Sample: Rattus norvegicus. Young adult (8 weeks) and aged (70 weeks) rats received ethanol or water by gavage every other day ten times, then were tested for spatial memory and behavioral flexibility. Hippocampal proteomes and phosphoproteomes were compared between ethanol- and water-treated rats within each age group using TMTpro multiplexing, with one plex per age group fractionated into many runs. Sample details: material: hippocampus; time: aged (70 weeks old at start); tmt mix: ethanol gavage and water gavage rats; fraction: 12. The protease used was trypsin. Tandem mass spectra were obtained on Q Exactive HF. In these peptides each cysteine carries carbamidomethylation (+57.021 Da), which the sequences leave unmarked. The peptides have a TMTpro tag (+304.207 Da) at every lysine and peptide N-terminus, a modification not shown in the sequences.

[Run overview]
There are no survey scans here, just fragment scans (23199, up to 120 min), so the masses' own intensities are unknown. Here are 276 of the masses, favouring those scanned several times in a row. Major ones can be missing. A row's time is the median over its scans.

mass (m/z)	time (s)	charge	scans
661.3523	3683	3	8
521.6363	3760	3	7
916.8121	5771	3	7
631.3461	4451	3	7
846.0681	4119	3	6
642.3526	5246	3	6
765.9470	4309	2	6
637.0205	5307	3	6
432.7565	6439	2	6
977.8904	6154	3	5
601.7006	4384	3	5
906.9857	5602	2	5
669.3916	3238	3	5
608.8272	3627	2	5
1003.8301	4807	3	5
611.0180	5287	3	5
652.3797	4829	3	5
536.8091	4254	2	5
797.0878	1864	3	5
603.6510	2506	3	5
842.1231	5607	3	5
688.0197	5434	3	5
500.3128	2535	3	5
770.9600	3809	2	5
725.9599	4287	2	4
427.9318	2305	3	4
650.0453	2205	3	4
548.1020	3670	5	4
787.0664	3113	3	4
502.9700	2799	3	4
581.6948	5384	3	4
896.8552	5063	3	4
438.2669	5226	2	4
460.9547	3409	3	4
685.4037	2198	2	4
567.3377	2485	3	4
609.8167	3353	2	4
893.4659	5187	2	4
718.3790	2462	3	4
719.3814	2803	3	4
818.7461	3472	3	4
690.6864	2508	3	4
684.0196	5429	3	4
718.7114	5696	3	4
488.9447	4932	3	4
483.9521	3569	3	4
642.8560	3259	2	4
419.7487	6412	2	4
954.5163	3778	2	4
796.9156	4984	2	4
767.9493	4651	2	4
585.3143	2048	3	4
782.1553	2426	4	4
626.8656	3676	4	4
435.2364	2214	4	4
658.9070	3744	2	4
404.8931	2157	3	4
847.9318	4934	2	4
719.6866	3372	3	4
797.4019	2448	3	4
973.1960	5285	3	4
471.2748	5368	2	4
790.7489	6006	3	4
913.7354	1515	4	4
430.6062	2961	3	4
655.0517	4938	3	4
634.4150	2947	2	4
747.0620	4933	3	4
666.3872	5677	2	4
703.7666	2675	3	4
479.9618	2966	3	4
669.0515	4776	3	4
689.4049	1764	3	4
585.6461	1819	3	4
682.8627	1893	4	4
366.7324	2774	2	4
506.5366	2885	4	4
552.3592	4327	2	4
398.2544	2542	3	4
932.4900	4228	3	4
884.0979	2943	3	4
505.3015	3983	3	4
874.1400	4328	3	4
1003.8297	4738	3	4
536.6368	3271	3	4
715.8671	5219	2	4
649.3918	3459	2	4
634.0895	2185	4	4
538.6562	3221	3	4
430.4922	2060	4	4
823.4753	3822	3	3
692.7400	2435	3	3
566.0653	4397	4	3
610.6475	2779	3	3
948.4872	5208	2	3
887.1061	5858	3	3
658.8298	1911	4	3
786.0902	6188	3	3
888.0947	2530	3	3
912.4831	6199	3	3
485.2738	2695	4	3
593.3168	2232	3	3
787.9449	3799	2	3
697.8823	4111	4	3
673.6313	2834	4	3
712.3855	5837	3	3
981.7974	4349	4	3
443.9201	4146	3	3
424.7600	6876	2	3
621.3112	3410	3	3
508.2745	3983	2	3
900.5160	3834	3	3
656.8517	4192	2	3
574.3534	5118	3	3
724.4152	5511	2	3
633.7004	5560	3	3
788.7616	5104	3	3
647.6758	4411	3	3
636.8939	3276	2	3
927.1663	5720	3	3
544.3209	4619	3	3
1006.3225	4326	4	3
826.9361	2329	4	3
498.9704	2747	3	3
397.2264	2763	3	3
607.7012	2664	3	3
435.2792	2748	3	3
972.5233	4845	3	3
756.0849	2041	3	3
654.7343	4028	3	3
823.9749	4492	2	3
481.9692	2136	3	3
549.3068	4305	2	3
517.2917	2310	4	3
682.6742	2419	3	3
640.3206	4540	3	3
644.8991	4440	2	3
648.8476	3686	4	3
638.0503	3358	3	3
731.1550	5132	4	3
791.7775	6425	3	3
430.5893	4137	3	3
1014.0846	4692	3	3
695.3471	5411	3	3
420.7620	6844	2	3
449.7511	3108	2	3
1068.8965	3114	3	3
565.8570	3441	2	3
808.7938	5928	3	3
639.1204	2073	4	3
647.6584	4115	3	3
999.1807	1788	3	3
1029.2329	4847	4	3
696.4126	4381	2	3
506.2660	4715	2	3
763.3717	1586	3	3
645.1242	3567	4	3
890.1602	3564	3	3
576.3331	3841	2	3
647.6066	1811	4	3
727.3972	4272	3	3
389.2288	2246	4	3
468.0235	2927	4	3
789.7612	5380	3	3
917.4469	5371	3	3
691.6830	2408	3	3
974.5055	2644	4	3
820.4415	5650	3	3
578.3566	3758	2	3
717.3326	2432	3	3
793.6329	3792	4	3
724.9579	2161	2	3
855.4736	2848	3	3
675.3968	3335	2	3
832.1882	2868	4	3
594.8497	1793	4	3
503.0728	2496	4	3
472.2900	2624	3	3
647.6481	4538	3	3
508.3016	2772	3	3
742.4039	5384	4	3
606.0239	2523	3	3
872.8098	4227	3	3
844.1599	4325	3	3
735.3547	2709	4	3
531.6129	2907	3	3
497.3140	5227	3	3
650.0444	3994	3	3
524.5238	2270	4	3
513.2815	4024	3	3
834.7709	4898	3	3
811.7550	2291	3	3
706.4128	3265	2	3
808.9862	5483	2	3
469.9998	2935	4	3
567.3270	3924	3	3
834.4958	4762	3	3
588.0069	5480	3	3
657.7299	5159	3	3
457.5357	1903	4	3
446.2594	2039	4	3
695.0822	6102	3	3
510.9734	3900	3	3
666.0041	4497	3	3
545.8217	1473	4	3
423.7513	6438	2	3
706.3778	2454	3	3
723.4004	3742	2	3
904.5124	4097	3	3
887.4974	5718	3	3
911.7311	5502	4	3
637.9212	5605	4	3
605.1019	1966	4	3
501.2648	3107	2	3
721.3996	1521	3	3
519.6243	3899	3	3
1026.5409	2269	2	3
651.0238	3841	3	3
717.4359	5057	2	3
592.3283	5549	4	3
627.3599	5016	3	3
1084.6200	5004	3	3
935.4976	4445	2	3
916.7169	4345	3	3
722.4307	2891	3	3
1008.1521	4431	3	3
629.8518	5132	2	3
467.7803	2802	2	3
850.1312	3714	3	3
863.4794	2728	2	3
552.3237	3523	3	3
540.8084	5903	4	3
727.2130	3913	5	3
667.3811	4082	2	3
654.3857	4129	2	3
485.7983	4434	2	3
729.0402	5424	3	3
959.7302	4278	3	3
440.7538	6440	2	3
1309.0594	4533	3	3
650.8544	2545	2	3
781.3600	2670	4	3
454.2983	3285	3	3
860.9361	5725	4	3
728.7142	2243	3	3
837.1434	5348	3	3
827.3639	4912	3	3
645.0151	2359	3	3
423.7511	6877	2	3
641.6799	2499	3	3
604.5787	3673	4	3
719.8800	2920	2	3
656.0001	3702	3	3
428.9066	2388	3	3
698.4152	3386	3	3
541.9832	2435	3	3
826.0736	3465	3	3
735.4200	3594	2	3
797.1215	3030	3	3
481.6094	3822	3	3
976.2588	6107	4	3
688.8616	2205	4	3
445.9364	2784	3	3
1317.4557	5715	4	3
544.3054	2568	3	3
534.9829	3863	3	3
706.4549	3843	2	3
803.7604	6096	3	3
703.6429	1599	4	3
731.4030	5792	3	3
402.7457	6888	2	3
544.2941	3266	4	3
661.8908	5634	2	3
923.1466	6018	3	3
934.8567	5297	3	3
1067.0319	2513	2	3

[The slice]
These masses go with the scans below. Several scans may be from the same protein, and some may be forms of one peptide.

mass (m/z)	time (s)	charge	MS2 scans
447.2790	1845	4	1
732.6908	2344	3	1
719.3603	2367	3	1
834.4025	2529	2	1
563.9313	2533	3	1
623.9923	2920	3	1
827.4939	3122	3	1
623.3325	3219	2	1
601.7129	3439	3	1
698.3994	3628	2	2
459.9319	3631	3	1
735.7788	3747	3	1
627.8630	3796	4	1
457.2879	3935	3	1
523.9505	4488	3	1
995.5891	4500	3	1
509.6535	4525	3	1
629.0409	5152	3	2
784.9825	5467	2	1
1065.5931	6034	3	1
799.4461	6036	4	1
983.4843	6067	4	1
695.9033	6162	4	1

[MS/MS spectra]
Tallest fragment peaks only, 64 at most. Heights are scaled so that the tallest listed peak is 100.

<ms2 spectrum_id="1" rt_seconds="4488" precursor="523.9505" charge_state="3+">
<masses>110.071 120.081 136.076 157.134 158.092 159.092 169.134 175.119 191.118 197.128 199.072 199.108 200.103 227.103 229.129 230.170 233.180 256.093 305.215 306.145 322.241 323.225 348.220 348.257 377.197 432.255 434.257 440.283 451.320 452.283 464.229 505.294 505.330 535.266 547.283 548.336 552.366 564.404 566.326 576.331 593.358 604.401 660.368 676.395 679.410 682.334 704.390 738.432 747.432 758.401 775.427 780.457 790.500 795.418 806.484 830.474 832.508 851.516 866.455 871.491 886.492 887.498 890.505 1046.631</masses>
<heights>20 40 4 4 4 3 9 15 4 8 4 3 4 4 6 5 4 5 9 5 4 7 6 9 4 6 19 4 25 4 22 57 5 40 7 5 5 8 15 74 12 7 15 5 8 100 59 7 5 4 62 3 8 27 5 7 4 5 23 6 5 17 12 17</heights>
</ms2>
Annotation:
682.334  y6
576.331  b3
775.427  b5
704.390  b4
505.294  b2
535.266  y5
120.081  imm. F
795.418  y7
866.455  y8
464.229  y4
434.257  b1
175.119  y1
305.215  tag ion
229.129  y2-NH3
871.491  b6-NH3
306.145  internal-FAS
676.395  a4
747.432  a5
548.336  a3
158.092  y1-NH3
758.401  b5-NH3
377.197  y3
200.103  internal-AQ
Rank 1: EAAQAIFASMAR
Conf.: 99%
Other possibilities: none close
From: Vang-like protein 2 (Vangl2, P84889)

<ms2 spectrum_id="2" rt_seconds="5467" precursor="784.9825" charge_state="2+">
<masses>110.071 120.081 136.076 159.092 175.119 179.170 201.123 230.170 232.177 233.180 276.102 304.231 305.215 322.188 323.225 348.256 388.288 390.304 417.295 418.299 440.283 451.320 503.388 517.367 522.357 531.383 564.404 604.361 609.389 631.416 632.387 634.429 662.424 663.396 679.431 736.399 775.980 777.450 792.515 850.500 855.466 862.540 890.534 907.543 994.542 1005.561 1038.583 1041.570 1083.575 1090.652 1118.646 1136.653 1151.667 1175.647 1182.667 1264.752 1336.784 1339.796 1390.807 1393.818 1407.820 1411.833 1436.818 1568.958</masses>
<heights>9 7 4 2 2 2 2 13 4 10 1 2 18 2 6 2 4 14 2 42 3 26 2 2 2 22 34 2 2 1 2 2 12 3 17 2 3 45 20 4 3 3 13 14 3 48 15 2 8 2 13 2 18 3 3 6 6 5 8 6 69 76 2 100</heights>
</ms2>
Annotation:
1568.958  precursor
1005.561  b6
777.450  b4
418.299  b1
564.404  y2
451.320  y1
531.383  b2
792.515  y4
1151.667  y7
305.215  tag ion
679.431  y3
1038.583  y6
907.543  y5
390.304  a1
890.534  b5
1118.646  b7
662.424  b3
775.980  precursor-H2O 2+
862.540  a5
503.388  a2
1090.652  a7
634.429  a3
Rank 1: LLMDIDLK
Conf.: 99%
Other possibilities: none close
From: Vacuolar protein sorting 13 homolog C (Vps13c, A0A8I5ZMR7)

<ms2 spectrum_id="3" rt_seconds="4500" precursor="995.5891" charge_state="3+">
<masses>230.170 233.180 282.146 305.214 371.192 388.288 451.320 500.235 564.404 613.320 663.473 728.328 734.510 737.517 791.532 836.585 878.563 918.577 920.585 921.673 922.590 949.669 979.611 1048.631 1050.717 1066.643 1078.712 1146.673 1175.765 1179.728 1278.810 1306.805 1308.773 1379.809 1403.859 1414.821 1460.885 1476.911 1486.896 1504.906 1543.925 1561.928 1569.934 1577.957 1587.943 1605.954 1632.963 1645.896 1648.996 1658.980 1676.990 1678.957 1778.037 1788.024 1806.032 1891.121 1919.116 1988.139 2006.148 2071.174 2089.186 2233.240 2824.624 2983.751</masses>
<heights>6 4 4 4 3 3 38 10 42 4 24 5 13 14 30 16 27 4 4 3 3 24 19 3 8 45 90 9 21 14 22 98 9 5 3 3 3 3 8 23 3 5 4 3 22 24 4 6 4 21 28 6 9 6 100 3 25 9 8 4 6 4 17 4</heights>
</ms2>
Annotation:
1806.032  b11
1306.805  b6
1078.712  b4
1066.643  y8
564.404  y2
451.320  y1
791.532  y5
1676.990  b10
878.563  y6
1919.116  b12
949.669  b3
663.473  y3
1605.954  b9
1504.906  b8
1278.810  a6
1587.943  b9-H2O
1175.765  b5
1658.980  b10-H2O
979.611  y7
836.585  b2
737.517  b1
1179.728  y9
734.510  y4
500.235  internal-PTTAE
1778.037  a11
1988.139  b13-H2O
1308.773  y10
2006.148  b13
1050.717  a4
1486.896  b8-H2O
1788.024  b11-H2O
1678.957  y14
2089.186  b14-H2O
1379.809  y11
2233.240  b16-H2O
305.214  tag ion
613.320  internal-PTTAEI
1648.996  a10
1577.957  a9
1048.631  y8-H2O
1403.859  b7
1476.911  a8
371.192  internal-PTTA
1891.121  a12
921.673  a3
Rank 1: KVLEPMPTTAEISTSGAVLK
Conf.: 99%
Other possibilities: none close
From: Contactin-1 (Cntn1, Q63198)

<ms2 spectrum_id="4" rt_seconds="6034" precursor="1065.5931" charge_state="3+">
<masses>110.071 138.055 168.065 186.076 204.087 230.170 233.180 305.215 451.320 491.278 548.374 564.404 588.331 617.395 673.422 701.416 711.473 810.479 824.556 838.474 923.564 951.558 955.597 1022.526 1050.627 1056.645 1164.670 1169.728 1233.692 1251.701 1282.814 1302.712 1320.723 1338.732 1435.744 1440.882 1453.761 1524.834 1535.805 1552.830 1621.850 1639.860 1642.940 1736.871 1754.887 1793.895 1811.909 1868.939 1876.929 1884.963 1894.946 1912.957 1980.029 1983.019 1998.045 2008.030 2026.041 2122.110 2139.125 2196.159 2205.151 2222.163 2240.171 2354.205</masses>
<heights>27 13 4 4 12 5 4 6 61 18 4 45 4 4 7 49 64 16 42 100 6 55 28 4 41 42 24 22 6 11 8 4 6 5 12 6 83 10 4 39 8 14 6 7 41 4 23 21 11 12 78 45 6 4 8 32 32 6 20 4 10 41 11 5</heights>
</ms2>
Annotation:
838.474  b5
1453.761  b11
1894.946  b16-H2O
711.473  y3
451.320  y1
951.558  b6
701.416  b4
1912.957  b16
564.404  y2
824.556  y4
1056.645  y6
2222.163  b19-H2O
1754.887  b14
1050.627  b7
1552.830  b12
2026.041  b17
2008.030  b17-H2O
955.597  y5
110.071  imm. H
1164.670  b8
1811.909  b15
1169.728  y7
2139.125  b18
491.278  b2
810.479  a5
1639.860  b13
1884.963  a16
1435.744  b11-H2O
1251.701  b9
2240.171  b19
1524.834  a12
1621.850  b13-H2O
1282.814  y8
1998.045  a17
673.422  a4
1736.871  b14-H2O
2122.110  b18-NH3
923.564  a6
1320.723  b10-H2O
305.215  tag ion
1440.882  y10
1233.692  b9-H2O
1642.940  y12
1338.732  b10
2354.205  b20-NH3
1535.805  b12-NH3
1793.895  b15-H2O
588.331  b3
Rank 1: GEPLHIVNSSDVSDGTLLTMLFIK
Conf.: 99%
Other possibilities: none close
From: Vacuolar protein sorting 13 homolog C (Vps13c, A0A8I5ZMR7)

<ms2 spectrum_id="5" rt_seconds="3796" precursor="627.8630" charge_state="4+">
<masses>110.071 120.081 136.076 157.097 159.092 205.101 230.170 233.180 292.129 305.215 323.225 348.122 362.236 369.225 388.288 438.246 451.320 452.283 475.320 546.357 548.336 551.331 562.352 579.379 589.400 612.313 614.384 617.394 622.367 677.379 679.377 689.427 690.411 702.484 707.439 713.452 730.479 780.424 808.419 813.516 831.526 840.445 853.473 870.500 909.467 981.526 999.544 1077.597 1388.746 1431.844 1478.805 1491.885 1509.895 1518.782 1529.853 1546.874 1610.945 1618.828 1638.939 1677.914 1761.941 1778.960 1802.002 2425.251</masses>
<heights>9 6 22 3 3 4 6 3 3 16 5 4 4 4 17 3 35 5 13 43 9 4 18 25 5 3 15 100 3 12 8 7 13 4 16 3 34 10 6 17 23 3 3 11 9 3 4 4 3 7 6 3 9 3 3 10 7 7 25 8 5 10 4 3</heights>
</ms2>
Annotation:
617.394  b4
546.357  b3
451.320  y1
730.479  b5
1638.939  b10
579.379  y2
831.526  b6
136.076  imm. Y
562.352  y2-NH3
813.516  b6-H2O
707.439  y3
305.215  tag ion
475.320  b2
690.411  y3-NH3
677.379  internal-DKE
870.500  y4
1778.960  y9
1546.874  y7
780.424  internal-TMDK
1509.895  b9
548.336  internal-DK
679.377  internal-MDK
1677.914  y8
1610.945  a10
1431.844  y6
689.427  y3-H2O
808.419  internal-MDKE
589.400  a4
1761.941  y9-NH3
348.122  internal-TMD
1802.002  b11
999.544  y5
362.236  b1
1077.597  b8
702.484  a5
853.473  y4-NH3
981.526  y5-H2O
840.445  internal-DKEY
1491.885  b9-H2O
292.129  internal-YQ
1529.853  y7-NH3
Rank 1: GLAAITMDKEYQQK
Conf.: 99%
Other possibilities: none close
From: Vacuolar protein sorting 13 homolog C (Vps13c, A0A8I5ZMR7)

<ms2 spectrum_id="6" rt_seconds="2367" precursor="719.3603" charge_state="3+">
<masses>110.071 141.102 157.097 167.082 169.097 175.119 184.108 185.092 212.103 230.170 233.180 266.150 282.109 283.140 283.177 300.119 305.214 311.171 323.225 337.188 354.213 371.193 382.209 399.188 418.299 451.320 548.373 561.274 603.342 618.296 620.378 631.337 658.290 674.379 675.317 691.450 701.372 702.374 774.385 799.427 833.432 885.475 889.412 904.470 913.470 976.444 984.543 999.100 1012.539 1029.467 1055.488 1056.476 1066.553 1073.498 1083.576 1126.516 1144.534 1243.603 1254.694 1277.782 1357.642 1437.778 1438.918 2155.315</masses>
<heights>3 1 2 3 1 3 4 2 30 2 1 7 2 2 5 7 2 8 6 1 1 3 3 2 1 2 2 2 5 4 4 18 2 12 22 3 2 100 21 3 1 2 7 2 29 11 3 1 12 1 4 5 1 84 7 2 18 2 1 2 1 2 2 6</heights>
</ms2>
Annotation:
702.374  b5
1073.498  y12
212.103  internal-PN
913.470  b7
675.317  y8
774.385  y9
631.337  b4
1144.534  y13
1012.539  b8
674.379  a5
976.444  y11
311.171  internal-PNV
889.412  y10
300.119  internal-PSD
1083.576  b9
1056.476  y12-NH3
603.342  a4
618.296  y7
184.108  internal-PN-CO
1055.488  y12-H2O
984.543  a8
175.119  y1
799.427  b6
382.209  internal-APNV
167.082  internal-PS-H2O
885.475  a7
305.214  tag ion
1243.603  y14
399.188  internal-PSDV
282.109  internal-PSD-H2O
561.274  y6
185.092  internal-PS
1126.516  y13-H2O
157.097  internal-VG
283.140  internal-APN
658.290  y8-NH3
1066.553  b9-NH3
1357.642  y15
141.102  internal-AP-CO
169.097  internal-AP
Rank 1: T(-h2o)DGAAPNVAPSDVGGGGGTNR
Conf.: 55%
Other possibilities: TD(-h2o)GAAPNVAPSDVGGGGGTNR [35%]
The site of the modification is ambiguous.
From: Contactin-1 (Cntn1, Q63198)

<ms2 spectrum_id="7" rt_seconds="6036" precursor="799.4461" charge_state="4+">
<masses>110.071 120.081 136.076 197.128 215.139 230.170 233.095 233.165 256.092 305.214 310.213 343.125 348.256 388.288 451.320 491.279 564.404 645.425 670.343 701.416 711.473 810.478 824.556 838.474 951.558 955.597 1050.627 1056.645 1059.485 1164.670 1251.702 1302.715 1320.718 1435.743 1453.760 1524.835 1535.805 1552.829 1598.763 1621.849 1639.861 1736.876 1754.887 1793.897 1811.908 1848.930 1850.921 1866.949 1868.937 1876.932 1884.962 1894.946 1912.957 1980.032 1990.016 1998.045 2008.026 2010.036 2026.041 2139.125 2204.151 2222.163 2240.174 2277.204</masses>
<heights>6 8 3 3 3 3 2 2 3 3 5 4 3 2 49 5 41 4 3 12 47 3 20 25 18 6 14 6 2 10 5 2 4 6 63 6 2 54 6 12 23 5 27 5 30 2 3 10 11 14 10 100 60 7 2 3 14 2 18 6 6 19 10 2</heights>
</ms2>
Same neutral mass as scan 4, at another charge and at about the same time. Recurring here: scan 4's b18, b19, y1, y2, y3, y4, y5 and y6.
Annotation:
1894.946  b16-H2O
1453.760  b11
1912.957  b16
1552.829  b12
451.320  y1
711.473  y3
564.404  y2
1811.908  b15
1754.887  b14
838.474  b5
1639.861  b13
824.556  y4
2222.163  b19-H2O
951.558  b6
2026.041  b17
2008.026  b17-H2O
1050.627  b7
701.416  b4
1621.849  b13-H2O
2240.174  b19
1884.962  a16
1164.670  b8
120.081  imm. F
110.071  imm. H
1435.743  b11-H2O
955.597  y5
1056.645  y6
1524.835  a12
2139.125  b18
1251.702  b9
1736.876  b14-H2O
1793.897  b15-H2O
491.279  b2
1320.718  b10-H2O
305.214  tag ion
215.139  internal-TL
810.478  a5
197.128  internal-TL-H2O
1998.045  a17
1535.805  b12-NH3
233.095  internal-TM
Rank 1: GEPLHIVNSSDVSDGTLLTMLFIK
Conf.: 99%
Other possibilities: none close
From: Vacuolar protein sorting 13 homolog C (Vps13c, A0A8I5ZMR7)

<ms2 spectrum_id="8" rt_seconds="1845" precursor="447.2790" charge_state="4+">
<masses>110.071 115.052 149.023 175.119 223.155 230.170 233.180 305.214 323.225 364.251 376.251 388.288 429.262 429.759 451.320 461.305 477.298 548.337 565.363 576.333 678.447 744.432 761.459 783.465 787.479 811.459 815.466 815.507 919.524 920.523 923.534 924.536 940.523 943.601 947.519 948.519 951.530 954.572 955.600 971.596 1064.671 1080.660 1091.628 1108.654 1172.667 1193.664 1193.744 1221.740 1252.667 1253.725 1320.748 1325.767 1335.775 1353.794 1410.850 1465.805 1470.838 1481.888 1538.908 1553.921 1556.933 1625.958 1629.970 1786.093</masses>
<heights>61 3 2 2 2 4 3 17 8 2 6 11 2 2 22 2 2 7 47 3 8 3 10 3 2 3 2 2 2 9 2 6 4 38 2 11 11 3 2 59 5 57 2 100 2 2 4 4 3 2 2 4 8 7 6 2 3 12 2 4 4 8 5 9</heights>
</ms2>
Annotation:
1108.654  b7
110.071  imm. H
971.596  b6
1080.660  a7
565.363  y2
943.601  a6
451.320  y1
305.214  tag ion
761.459  b4
1786.093  precursor
678.447  y3
1335.775  b9
548.337  y2-NH3
376.251  b1
1410.850  y9
1193.744  a8
1221.740  b8
954.572  b6-NH3
744.432  b4-NH3
429.759  b5 2+
815.507  y4
477.298  b2
1091.628  b7-NH3
Rank 1: ATQRPLHINK
Conf.: 99%
Other possibilities: none close
From: Voltage-dependent L-type calcium channel subunit alpha-1C (Cacna1c, P22002)

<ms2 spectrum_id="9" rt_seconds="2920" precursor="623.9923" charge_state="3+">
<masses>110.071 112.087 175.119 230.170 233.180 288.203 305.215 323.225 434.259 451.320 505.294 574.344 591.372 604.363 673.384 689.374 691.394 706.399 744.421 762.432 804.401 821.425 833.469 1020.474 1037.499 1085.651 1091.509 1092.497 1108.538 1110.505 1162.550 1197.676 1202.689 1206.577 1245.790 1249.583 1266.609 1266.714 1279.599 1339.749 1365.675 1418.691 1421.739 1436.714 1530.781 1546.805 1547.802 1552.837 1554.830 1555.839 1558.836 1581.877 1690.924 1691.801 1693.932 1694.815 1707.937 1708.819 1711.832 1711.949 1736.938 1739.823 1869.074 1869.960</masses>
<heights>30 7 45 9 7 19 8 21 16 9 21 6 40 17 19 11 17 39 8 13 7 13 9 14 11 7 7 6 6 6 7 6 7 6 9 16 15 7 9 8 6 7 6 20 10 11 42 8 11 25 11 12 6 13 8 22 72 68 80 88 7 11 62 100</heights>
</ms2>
Annotation:
1869.960  precursor
175.119  y1
591.372  y4
706.399  y5
505.294  b2
1436.714  y13
673.384  b4-H2O
604.363  b3
691.394  b4
1249.583  y11-NH3
434.259  b1
1266.609  y11
1020.474  y8-NH3
762.432  b5
821.425  y6
1037.499  y8
689.374  y5-NH3
1279.599  b10
833.469  b6
744.421  b5-H2O
305.215  tag ion
804.401  y6-NH3
1091.509  y9-NH3
112.087  imm. R-NH3
1162.550  y10-NH3
1418.691  y13-H2O
574.344  y4-NH3
1365.675  y12
1108.538  y9
Rank 1: EAVSAASEDDIFRR
Conf.: 99%
Other possibilities: none close
From: Voltage-dependent L-type calcium channel subunit alpha-1C (Cacna1c, P22002)

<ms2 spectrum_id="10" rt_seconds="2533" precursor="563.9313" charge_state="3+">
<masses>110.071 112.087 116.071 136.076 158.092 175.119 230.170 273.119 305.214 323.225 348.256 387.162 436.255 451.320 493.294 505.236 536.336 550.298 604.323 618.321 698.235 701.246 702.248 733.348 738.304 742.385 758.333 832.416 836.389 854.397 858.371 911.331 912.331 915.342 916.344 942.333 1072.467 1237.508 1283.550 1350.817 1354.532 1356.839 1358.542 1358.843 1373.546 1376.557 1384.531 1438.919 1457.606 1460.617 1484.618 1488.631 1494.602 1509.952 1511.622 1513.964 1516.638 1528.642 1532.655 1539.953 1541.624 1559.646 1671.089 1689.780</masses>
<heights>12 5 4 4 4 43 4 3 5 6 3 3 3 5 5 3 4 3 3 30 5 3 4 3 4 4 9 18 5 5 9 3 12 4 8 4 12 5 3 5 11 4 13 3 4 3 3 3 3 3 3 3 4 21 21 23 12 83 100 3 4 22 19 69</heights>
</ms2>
Annotation:
1689.780  precursor
175.119  y1
618.321  y5
832.416  y7
1072.467  b7
858.371  b5
305.214  tag ion
112.087  imm. R-NH3
1237.508  y11-NH3
158.092  y1-NH3
550.298  b2
387.162  y3-NH3
733.348  y6
436.255  b1
273.119  y2-NH3
505.236  y4
Rank 1: MNNGDVDLTNDR + a sodium ion in place of a proton (+21.982 Da) (site open)
Conf.: 90%
Other possibilities: none close
From: Contactin-1 (Cntn1, Q63198)

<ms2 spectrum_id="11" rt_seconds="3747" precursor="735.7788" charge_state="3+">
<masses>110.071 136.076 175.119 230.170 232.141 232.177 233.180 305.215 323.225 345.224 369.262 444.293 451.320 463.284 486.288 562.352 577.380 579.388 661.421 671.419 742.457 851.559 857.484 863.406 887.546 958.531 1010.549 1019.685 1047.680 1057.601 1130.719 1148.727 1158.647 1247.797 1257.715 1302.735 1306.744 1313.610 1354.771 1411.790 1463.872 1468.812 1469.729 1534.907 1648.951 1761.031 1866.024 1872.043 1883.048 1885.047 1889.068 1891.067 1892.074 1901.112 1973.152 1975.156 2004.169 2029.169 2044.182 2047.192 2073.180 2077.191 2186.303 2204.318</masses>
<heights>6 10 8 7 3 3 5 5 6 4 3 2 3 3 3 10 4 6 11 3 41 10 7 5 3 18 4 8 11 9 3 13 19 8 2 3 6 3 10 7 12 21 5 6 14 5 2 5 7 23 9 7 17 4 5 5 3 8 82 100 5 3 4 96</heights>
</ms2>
Annotation:
742.457  y7
1468.812  y15
1158.647  y11
958.531  y9
1648.951  b11
1148.727  b6
1463.872  b9
1047.680  b5
851.559  b3
1354.771  y13
1057.601  y10
1019.685  a5
1247.797  b7
175.119  y1
857.484  y8
1411.790  y14
1534.907  b10
305.215  tag ion
345.224  y3
671.419  y6
232.141  y2
1130.719  b6-H2O
369.262  b1 2+
1257.715  y12
444.293  y4
Rank 1: KGGPVTVTDANLVLGR
Conf.: 99%
Other possibilities: none close
From: 5-oxoprolinase (Oplah, P97608)

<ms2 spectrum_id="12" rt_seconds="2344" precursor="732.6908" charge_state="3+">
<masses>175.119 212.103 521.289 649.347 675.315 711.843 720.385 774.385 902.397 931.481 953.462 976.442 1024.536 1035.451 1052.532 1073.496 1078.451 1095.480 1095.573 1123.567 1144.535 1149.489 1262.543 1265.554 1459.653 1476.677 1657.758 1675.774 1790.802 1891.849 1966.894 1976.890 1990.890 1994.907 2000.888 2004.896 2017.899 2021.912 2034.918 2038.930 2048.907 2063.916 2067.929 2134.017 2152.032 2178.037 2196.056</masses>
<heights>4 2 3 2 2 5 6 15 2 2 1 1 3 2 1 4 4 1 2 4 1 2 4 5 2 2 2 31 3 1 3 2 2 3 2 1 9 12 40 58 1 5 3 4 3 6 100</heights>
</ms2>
Annotation: none
Rank 1: unknown

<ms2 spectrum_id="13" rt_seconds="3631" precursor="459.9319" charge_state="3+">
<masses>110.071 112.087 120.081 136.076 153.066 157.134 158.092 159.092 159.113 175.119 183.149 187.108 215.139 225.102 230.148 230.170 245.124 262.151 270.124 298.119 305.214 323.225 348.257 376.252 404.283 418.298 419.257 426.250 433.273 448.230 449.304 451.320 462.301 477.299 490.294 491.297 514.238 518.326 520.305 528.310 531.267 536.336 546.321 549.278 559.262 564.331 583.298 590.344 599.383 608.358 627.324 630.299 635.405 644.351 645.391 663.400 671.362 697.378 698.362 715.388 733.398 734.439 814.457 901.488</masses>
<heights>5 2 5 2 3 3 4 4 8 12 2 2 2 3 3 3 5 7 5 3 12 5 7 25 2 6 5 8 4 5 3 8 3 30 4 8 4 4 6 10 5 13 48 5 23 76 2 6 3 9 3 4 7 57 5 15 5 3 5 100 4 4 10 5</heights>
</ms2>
Annotation:
715.388  y6
564.331  b3
644.351  y5
546.321  b3-H2O
477.299  b2
376.252  b1
663.400  b4
536.336  a3
175.119  y1
305.214  tag ion
814.457  y7
159.113  internal-SV-CO
635.405  a4
262.151  y2
348.257  a1
531.267  y4
270.124  internal-T(-h2o)W
448.230  y3
698.362  y6-NH3
645.391  b4-H2O
245.124  y2-NH3
901.488  y8
734.439  b5
159.092  imm. W
514.238  y4-NH3
158.092  y1-NH3
697.378  y6-H2O
627.324  y5-NH3
449.304  a2
112.087  imm. R-NH3
187.108  internal-SV
Rank 1: ATSVALT(-h2o)WSR
Conf.: 90%
Other possibilities: none close
From: Contactin-1 (Cntn1, Q63198)

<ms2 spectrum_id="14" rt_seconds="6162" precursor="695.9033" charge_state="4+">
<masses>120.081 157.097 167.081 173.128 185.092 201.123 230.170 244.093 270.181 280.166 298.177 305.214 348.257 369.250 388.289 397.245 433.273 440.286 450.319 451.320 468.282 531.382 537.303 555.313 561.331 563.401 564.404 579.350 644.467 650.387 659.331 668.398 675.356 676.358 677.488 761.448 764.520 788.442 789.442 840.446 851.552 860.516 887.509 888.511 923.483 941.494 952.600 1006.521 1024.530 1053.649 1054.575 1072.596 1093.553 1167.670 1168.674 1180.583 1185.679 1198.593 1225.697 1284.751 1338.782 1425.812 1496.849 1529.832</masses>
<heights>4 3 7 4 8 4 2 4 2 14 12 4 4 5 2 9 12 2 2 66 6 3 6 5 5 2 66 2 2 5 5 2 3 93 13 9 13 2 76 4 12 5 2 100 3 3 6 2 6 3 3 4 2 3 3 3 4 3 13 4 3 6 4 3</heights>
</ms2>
Annotation:
888.511  b5
676.358  b3
789.442  b4
451.320  y1
564.404  y2
280.166  internal-PSL-H2O
764.520  y4
677.488  y3
1225.697  y9
298.177  internal-PSL
851.552  y5
433.273  b1
761.448  a4
397.245  internal-IVPS
185.092  internal-PS
167.081  internal-PS-H2O
468.282  internal-PSLVA
952.600  y6
1425.812  y11
561.331  b2
555.313  internal-PSLVAS
659.331  b3-NH3
860.516  a5
305.214  tag ion
1185.679  b8
201.123  internal-SL
1284.751  b9
1072.596  b7
173.128  internal-SL-CO
1496.849  y12
244.093  internal-QD
1053.649  y7
1168.674  y8
1054.575  b7-H2O
1167.670  b8-H2O
1338.782  y10
157.097  internal-PS-CO
Rank 1: QQDIVPSLVASIGDTTSSLLK
Conf.: 99%
Other possibilities: none close
From: Vacuolar protein sorting 13 homolog C (Vps13c, A0A8I5ZMR7)

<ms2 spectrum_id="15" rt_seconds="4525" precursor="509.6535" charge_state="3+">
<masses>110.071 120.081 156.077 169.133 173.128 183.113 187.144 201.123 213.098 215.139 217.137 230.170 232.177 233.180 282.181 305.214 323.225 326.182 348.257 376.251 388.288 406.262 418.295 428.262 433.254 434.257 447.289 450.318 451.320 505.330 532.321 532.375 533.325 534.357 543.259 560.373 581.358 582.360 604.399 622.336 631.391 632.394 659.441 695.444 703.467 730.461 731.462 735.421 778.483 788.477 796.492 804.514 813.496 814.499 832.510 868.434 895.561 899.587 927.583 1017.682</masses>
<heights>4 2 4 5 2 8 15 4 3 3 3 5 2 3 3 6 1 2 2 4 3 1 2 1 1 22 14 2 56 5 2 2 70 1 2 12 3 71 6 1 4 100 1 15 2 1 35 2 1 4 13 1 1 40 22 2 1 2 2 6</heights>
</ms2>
Annotation:
632.394  b3
582.360  y2
533.325  b2
451.320  y1
814.499  b5-H2O
731.462  b4
832.510  b5
434.257  b1
695.444  y3
187.144  internal-TL-CO
796.492  y4
183.113  internal-VT-H2O
604.399  a3
305.214  tag ion
505.330  a2
201.123  internal-VT
215.139  internal-TL
703.467  a4
927.583  b6-H2O
173.128  internal-VT-CO
406.262  a1
895.561  y5
804.514  a5
778.483  y4-H2O
Rank 1: EVVVTLMK
Conf.: 99%
Other possibilities: none close
From: Vacuolar protein sorting 13 homolog C (Vps13c, A0A8I5ZMR7)

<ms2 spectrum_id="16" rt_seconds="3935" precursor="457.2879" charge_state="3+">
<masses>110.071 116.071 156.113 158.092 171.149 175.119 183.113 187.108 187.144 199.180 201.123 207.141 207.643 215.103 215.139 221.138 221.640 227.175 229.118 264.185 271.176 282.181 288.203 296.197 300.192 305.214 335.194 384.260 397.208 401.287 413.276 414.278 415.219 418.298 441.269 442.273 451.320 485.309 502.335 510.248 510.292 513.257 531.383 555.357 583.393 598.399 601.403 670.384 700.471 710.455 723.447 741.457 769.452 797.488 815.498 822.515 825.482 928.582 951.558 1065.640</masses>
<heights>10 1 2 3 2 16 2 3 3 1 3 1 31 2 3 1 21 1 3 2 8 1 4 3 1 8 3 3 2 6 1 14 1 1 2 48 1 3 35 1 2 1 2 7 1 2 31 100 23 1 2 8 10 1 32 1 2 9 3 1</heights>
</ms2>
Annotation:
670.384  b3
442.273  b1
502.335  y4
815.498  y7
601.403  y5
700.471  y6
221.640  b1 2+
175.119  y1
414.278  a1
110.071  imm. H
769.452  b4
928.582  y8
741.457  a4
271.176  y2-NH3
305.214  tag ion
555.357  b2
401.287  y3
288.203  y2
229.118  internal-LD
187.108  internal-DV-CO
215.139  internal-TL
158.092  y1-NH3
951.558  b6-H2O
384.260  y3-NH3
201.123  internal-VT
485.309  y4-NH3
187.144  internal-TL-CO
215.103  internal-DV
183.113  internal-VT-H2O
583.393  y5-H2O
415.219  internal-DVVT
300.192  internal-VVT
199.180  internal-LL-CO
227.175  internal-LL
413.276  internal-VVTL
797.488  y7-H2O
282.181  internal-VVT-H2O
Rank 1: HLDVVTLLR
Conf.: 99%
Other possibilities: none close
From: Voltage-dependent L-type calcium channel subunit alpha-1C (Cacna1c, P22002) (or a close relative)

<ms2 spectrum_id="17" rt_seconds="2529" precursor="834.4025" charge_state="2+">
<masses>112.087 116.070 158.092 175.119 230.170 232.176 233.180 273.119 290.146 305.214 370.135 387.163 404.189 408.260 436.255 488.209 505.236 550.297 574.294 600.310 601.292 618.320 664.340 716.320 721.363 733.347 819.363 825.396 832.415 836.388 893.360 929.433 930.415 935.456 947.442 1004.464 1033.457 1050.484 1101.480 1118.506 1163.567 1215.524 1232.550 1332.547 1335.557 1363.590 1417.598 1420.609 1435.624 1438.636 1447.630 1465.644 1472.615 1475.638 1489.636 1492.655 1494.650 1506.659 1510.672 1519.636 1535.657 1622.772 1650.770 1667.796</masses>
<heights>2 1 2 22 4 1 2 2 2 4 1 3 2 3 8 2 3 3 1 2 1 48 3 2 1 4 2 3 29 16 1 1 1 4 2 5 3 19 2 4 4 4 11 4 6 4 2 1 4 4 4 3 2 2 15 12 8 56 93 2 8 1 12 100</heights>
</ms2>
Compared with scan 10, this peptide measures about 21.98 Da lighter. The peaks in common include that scan's b1, b2, y1, y4, y5, y6 and y7. Moved by the same mass: scan 10's b5 to 836.388, b7 to 1050.484.
Annotation:
1667.796  precursor
618.320  y5
832.415  y7
175.119  y1
1050.484  b7
836.388  b5
1232.550  y11
436.255  b1
1004.464  y9
733.347  y6
1118.506  y10
935.456  b6
305.214  tag ion
1163.567  b8
1215.524  y11-NH3
408.260  a1
387.163  y3-NH3
550.297  b2
505.236  y4
664.340  b3
825.396  precursor-H2O 2+
1033.457  b7-NH3
1101.480  y10-NH3
488.209  y4-NH3
404.189  y3
716.320  y6-NH3
158.092  y1-NH3
819.363  b5-NH3
273.119  y2-NH3
947.442  y8
290.146  y2
112.087  imm. R-NH3
600.310  y5-H2O
601.292  y5-NH3
721.363  b4
930.415  y8-NH3
929.433  y8-H2O
Rank 1: MNNGDVDLTNDR
Conf.: 99%
Other possibilities: none close
From: Contactin-1 (Cntn1, Q63198)

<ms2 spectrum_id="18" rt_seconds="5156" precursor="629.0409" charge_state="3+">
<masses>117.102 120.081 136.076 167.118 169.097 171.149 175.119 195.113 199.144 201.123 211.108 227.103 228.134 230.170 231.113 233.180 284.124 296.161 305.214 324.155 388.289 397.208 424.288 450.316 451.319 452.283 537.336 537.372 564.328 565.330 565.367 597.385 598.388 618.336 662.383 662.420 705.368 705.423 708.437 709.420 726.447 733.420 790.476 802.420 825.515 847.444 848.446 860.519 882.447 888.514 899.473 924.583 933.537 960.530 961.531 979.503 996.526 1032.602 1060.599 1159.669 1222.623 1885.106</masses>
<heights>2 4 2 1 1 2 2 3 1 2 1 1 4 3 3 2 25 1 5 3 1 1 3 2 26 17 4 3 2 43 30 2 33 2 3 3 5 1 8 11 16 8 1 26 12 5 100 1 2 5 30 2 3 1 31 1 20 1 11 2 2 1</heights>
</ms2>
Annotation:
848.446  b5
565.330  b2
598.388  y2
961.531  b6
451.319  y1
284.124  internal-PAD
726.447  y3
825.515  y4
709.420  y3-NH3
1060.599  b7
733.420  b4
708.437  y3-H2O
305.214  tag ion
537.336  a2
120.081  imm. F
228.134  internal-VQ
933.537  a6
662.383  b3
1159.669  b8
171.149  internal-VV-CO
924.583  y5
136.076  imm. Y
1885.106  precursor
397.208  internal-PADI
1032.602  a7
199.144  internal-VV
705.423  a4
169.097  internal-PA
Rank 1: PYPADIVVQFK
Conf.: 99%
Other possibilities: none close
From: Contactin-1 (Cntn1, Q63198)

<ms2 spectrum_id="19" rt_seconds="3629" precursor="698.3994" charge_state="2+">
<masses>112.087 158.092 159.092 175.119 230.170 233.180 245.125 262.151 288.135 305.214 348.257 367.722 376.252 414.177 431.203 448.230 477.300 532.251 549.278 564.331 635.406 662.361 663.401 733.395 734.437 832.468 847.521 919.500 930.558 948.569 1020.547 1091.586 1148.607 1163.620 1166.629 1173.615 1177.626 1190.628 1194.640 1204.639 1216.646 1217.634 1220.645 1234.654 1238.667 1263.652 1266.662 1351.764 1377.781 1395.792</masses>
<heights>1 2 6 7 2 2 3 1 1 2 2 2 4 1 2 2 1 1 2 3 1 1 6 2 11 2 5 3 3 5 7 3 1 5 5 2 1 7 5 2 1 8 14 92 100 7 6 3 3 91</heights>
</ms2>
Against scan 13, the neutral mass is about 18.01 Da heavier. The peaks in common include scan 13's b1, b2, b3, b4, b5, y1, y2 and y3. Moved by the same mass: scan 13's y4 to 549.278, y5 to 662.361, y6 to 733.395, y7 to 832.468, y8 to 919.500.
Annotation:
1395.792  precursor
734.437  b5
175.119  y1
1020.547  y9
159.092  imm. W
663.401  b4
847.521  b6
948.569  b7
376.252  b1
919.500  y8
564.331  b3
930.558  b7-H2O
245.125  y2-NH3
832.468  y7
733.395  y6
549.278  y4
305.214  tag ion
448.230  y3
158.092  y1-NH3
348.257  a1
431.203  y3-NH3
262.151  y2
635.406  a4
477.300  b2
532.251  y4-NH3
662.361  y5
112.087  imm. R-NH3
Rank 1: ATSVALTWSR
Conf.: 99%
Other possibilities: none close
From: Contactin-1 (Cntn1, Q63198)

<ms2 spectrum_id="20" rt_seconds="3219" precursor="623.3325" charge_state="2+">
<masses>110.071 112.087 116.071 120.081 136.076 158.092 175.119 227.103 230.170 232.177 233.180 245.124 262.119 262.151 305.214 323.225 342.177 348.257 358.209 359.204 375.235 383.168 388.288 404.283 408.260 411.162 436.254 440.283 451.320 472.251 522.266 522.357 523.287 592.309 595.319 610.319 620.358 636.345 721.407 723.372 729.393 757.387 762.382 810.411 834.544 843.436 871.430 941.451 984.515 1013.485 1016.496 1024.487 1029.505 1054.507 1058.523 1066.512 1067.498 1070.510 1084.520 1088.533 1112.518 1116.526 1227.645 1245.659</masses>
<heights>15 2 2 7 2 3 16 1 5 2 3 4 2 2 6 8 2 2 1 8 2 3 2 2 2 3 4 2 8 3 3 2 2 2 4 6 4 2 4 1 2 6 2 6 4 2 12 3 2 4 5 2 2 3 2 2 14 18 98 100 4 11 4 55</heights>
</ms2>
Annotation:
1245.659  precursor
175.119  y1
871.430  b5
120.081  imm. F
305.214  tag ion
610.319  b3
757.387  b4
810.411  y7
436.254  b1
245.124  y2-NH3
472.251  y4-NH3
158.092  y1-NH3
592.309  b3-H2O
262.151  y2
523.287  b2
984.515  b6
112.087  imm. R-NH3
375.235  y3
408.260  a1
729.393  a4
636.345  y5
843.436  a5
358.209  y3-NH3
723.372  y6
Rank 1: MSSFNLSR
Conf.: 99%
Other possibilities: none close
From: Vacuolar protein sorting 13 homolog C (Vps13c, A0A8I5ZMR7)

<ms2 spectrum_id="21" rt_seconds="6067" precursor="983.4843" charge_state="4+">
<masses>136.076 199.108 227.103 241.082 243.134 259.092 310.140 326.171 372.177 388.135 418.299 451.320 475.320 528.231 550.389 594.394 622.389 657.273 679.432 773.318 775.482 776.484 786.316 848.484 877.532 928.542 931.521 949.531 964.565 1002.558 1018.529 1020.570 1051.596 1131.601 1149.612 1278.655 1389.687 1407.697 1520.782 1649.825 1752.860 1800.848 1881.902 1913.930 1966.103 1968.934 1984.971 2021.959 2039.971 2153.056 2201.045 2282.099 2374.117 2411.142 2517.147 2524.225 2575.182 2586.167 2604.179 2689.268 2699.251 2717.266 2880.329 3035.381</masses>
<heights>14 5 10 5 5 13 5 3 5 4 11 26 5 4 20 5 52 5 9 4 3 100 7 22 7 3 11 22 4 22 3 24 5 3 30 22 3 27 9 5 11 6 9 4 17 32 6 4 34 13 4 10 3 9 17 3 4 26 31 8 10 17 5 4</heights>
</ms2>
Annotation:
776.484  y4
622.389  b3
2039.971  y16
1968.934  y15
2604.179  b21
1149.612  b8
1407.697  b10
451.320  y1
2586.167  b21-H2O
1020.570  b7
1002.558  b7-H2O
848.484  b5
949.531  b6
1278.655  b9
550.389  y2
2517.147  b20
2717.266  b22
136.076  imm. Y
2153.056  y17
259.092  internal-EE
931.521  b6-H2O
418.299  b1
227.103  internal-PE
2282.099  y18
2699.251  b22-H2O
679.432  y3
1520.782  b11
1881.902  y14
2411.142  y19
2689.268  a22
877.532  y5
199.108  internal-TP
2880.329  b23
475.320  b2
372.177  internal-EEL
1051.596  y7
243.134  internal-EL
241.082  internal-EE-H2O
657.273  internal-PETAEE
1649.825  b12
594.394  a3
2021.959  y16-H2O
528.231  internal-PETAE
964.565  y6
388.135  internal-EEE
2201.045  b17
2524.225  y20
1389.687  b10-H2O
1131.601  b8-H2O
326.171  internal-PEV
Rank 1: IGFPETAEEELEEIASENSDSIYSSTPEVK with a sodium ion in place of a proton (+21.982 Da) (unlocalised)
Conf.: 90%
Other possibilities: none close
From: Serine-threonine kinase receptor-associated protein (Strap, Q5XIG8)

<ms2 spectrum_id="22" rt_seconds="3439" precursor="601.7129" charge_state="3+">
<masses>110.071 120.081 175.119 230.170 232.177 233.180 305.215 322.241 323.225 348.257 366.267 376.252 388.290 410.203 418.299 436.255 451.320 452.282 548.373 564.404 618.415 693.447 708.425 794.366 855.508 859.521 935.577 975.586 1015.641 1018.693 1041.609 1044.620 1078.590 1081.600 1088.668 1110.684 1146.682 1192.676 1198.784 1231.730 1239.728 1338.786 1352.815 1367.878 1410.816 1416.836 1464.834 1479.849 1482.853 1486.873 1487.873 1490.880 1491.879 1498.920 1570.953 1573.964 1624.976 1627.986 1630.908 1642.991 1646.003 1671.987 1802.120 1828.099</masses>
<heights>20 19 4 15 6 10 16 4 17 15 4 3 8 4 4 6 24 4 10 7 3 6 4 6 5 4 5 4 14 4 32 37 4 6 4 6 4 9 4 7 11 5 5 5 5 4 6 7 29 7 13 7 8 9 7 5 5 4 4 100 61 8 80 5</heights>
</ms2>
Annotation:
451.320  y1
305.215  tag ion
1239.728  b5
564.404  y2
693.447  y3
436.255  b1
1110.684  b4
935.577  y5
1352.815  b6
1367.878  y6
Rank 1: MKLEEIK
Conf.: 85%
Other possibilities: MKLEELK [5%]
The sequence fits with Ile and with Leu.
From: Vacuolar protein sorting 13 homolog C (Vps13c, A0A8I5ZMR7)

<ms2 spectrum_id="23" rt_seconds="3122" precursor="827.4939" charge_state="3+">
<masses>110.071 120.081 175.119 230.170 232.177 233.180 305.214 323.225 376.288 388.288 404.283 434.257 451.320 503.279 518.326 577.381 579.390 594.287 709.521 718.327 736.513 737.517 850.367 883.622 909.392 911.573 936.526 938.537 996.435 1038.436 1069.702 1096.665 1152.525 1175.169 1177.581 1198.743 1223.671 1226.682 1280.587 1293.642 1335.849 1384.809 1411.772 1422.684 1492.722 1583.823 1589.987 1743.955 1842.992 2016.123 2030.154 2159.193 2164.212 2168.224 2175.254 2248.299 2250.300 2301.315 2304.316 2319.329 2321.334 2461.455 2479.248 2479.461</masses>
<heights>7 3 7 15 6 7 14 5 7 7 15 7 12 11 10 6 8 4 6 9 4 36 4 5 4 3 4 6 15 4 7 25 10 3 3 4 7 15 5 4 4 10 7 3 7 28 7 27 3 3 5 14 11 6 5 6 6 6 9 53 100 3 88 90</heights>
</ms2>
Annotation:
737.517  b1
1743.955  y9
1096.665  b4
305.214  tag ion
451.320  y1
1384.809  y6
1069.702  y3
1411.772  b7
709.521  a1
883.622  y2
2030.154  b9
1198.743  y4
120.081  imm. F
Rank 1: KPFDGEEWKK
Conf.: 99%
Other possibilities: none close
From: Contactin-1 (Cntn1, Q63198)

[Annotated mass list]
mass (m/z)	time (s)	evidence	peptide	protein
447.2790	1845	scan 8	ATQRPLHINK	Cacna1c
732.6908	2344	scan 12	unknown	-
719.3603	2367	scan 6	T(-h2o)DGAAPNVAPSDVGGGGGTNR (site uncertain)	Cntn1
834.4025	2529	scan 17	MNNGDVDLTNDR	Cntn1
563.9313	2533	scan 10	MNNGDVDLTNDR with a sodium ion in place of a proton (+21.982 Da) (unlocalised)	Cntn1
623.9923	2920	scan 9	EAVSAASEDDIFRR	Cacna1c
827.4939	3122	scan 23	KPFDGEEWKK	Cntn1
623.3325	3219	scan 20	MSSFNLSR	Vps13c
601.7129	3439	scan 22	MKLEEIK	Vps13c
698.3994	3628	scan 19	ATSVALTWSR	Cntn1
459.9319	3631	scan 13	ATSVALT(-h2o)WSR	Cntn1
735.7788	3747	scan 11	KGGPVTVTDANLVLGR	Oplah
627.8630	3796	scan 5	GLAAITMDKEYQQK	Vps13c
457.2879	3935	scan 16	HLDVVTLLR	Cacna1c (or a close relative)
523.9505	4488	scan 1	EAAQAIFASMAR	Vangl2
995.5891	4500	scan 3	KVLEPMPTTAEISTSGAVLK	Cntn1
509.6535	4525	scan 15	EVVVTLMK	Vps13c
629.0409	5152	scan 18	PYPADIVVQFK	Cntn1
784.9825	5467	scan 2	LLMDIDLK	Vps13c
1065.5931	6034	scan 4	GEPLHIVNSSDVSDGTLLTMLFIK	Vps13c
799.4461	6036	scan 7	GEPLHIVNSSDVSDGTLLTMLFIK	Vps13c
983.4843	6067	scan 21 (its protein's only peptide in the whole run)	IGFPETAEEELEEIASENSDSIYSSTPEVK, carrying a sodium ion in place of a proton (+21.982 Da) at an undetermined site	Strap (rests on one peptide)
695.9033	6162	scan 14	QQDIVPSLVASIGDTTSSLLK	Vps13c

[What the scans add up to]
- Scans 2, 4, 5, 7, 14, 15, 20 and 22: 7 peptides of Vacuolar protein sorting 13 homolog C (Vps13c, A0A8I5ZMR7). These scans cover residues 565-585, 641-647, 1408-1415, 1464-1487, 1728-1735, 2829-2836 and 3460-3473 of its 3718 residues.
- Scans 3, 6, 10, 13, 17, 18, 19 and 23: 6 peptides of Contactin-1 (Cntn1, Q63198). These scans cover residues 79-90, 239-249, 277-296, 619-628, 703-723 and 749-758 of its 1021 residues.
- Scans 8, 9 and 16: 3 peptides of Voltage-dependent L-type calcium channel subunit alpha-1C (Cacna1c, P22002). These scans cover residues 1543-1551, 1714-1727 and 1752-1761 of its 2169 residues. 1 of the peptides could also come from a close relative.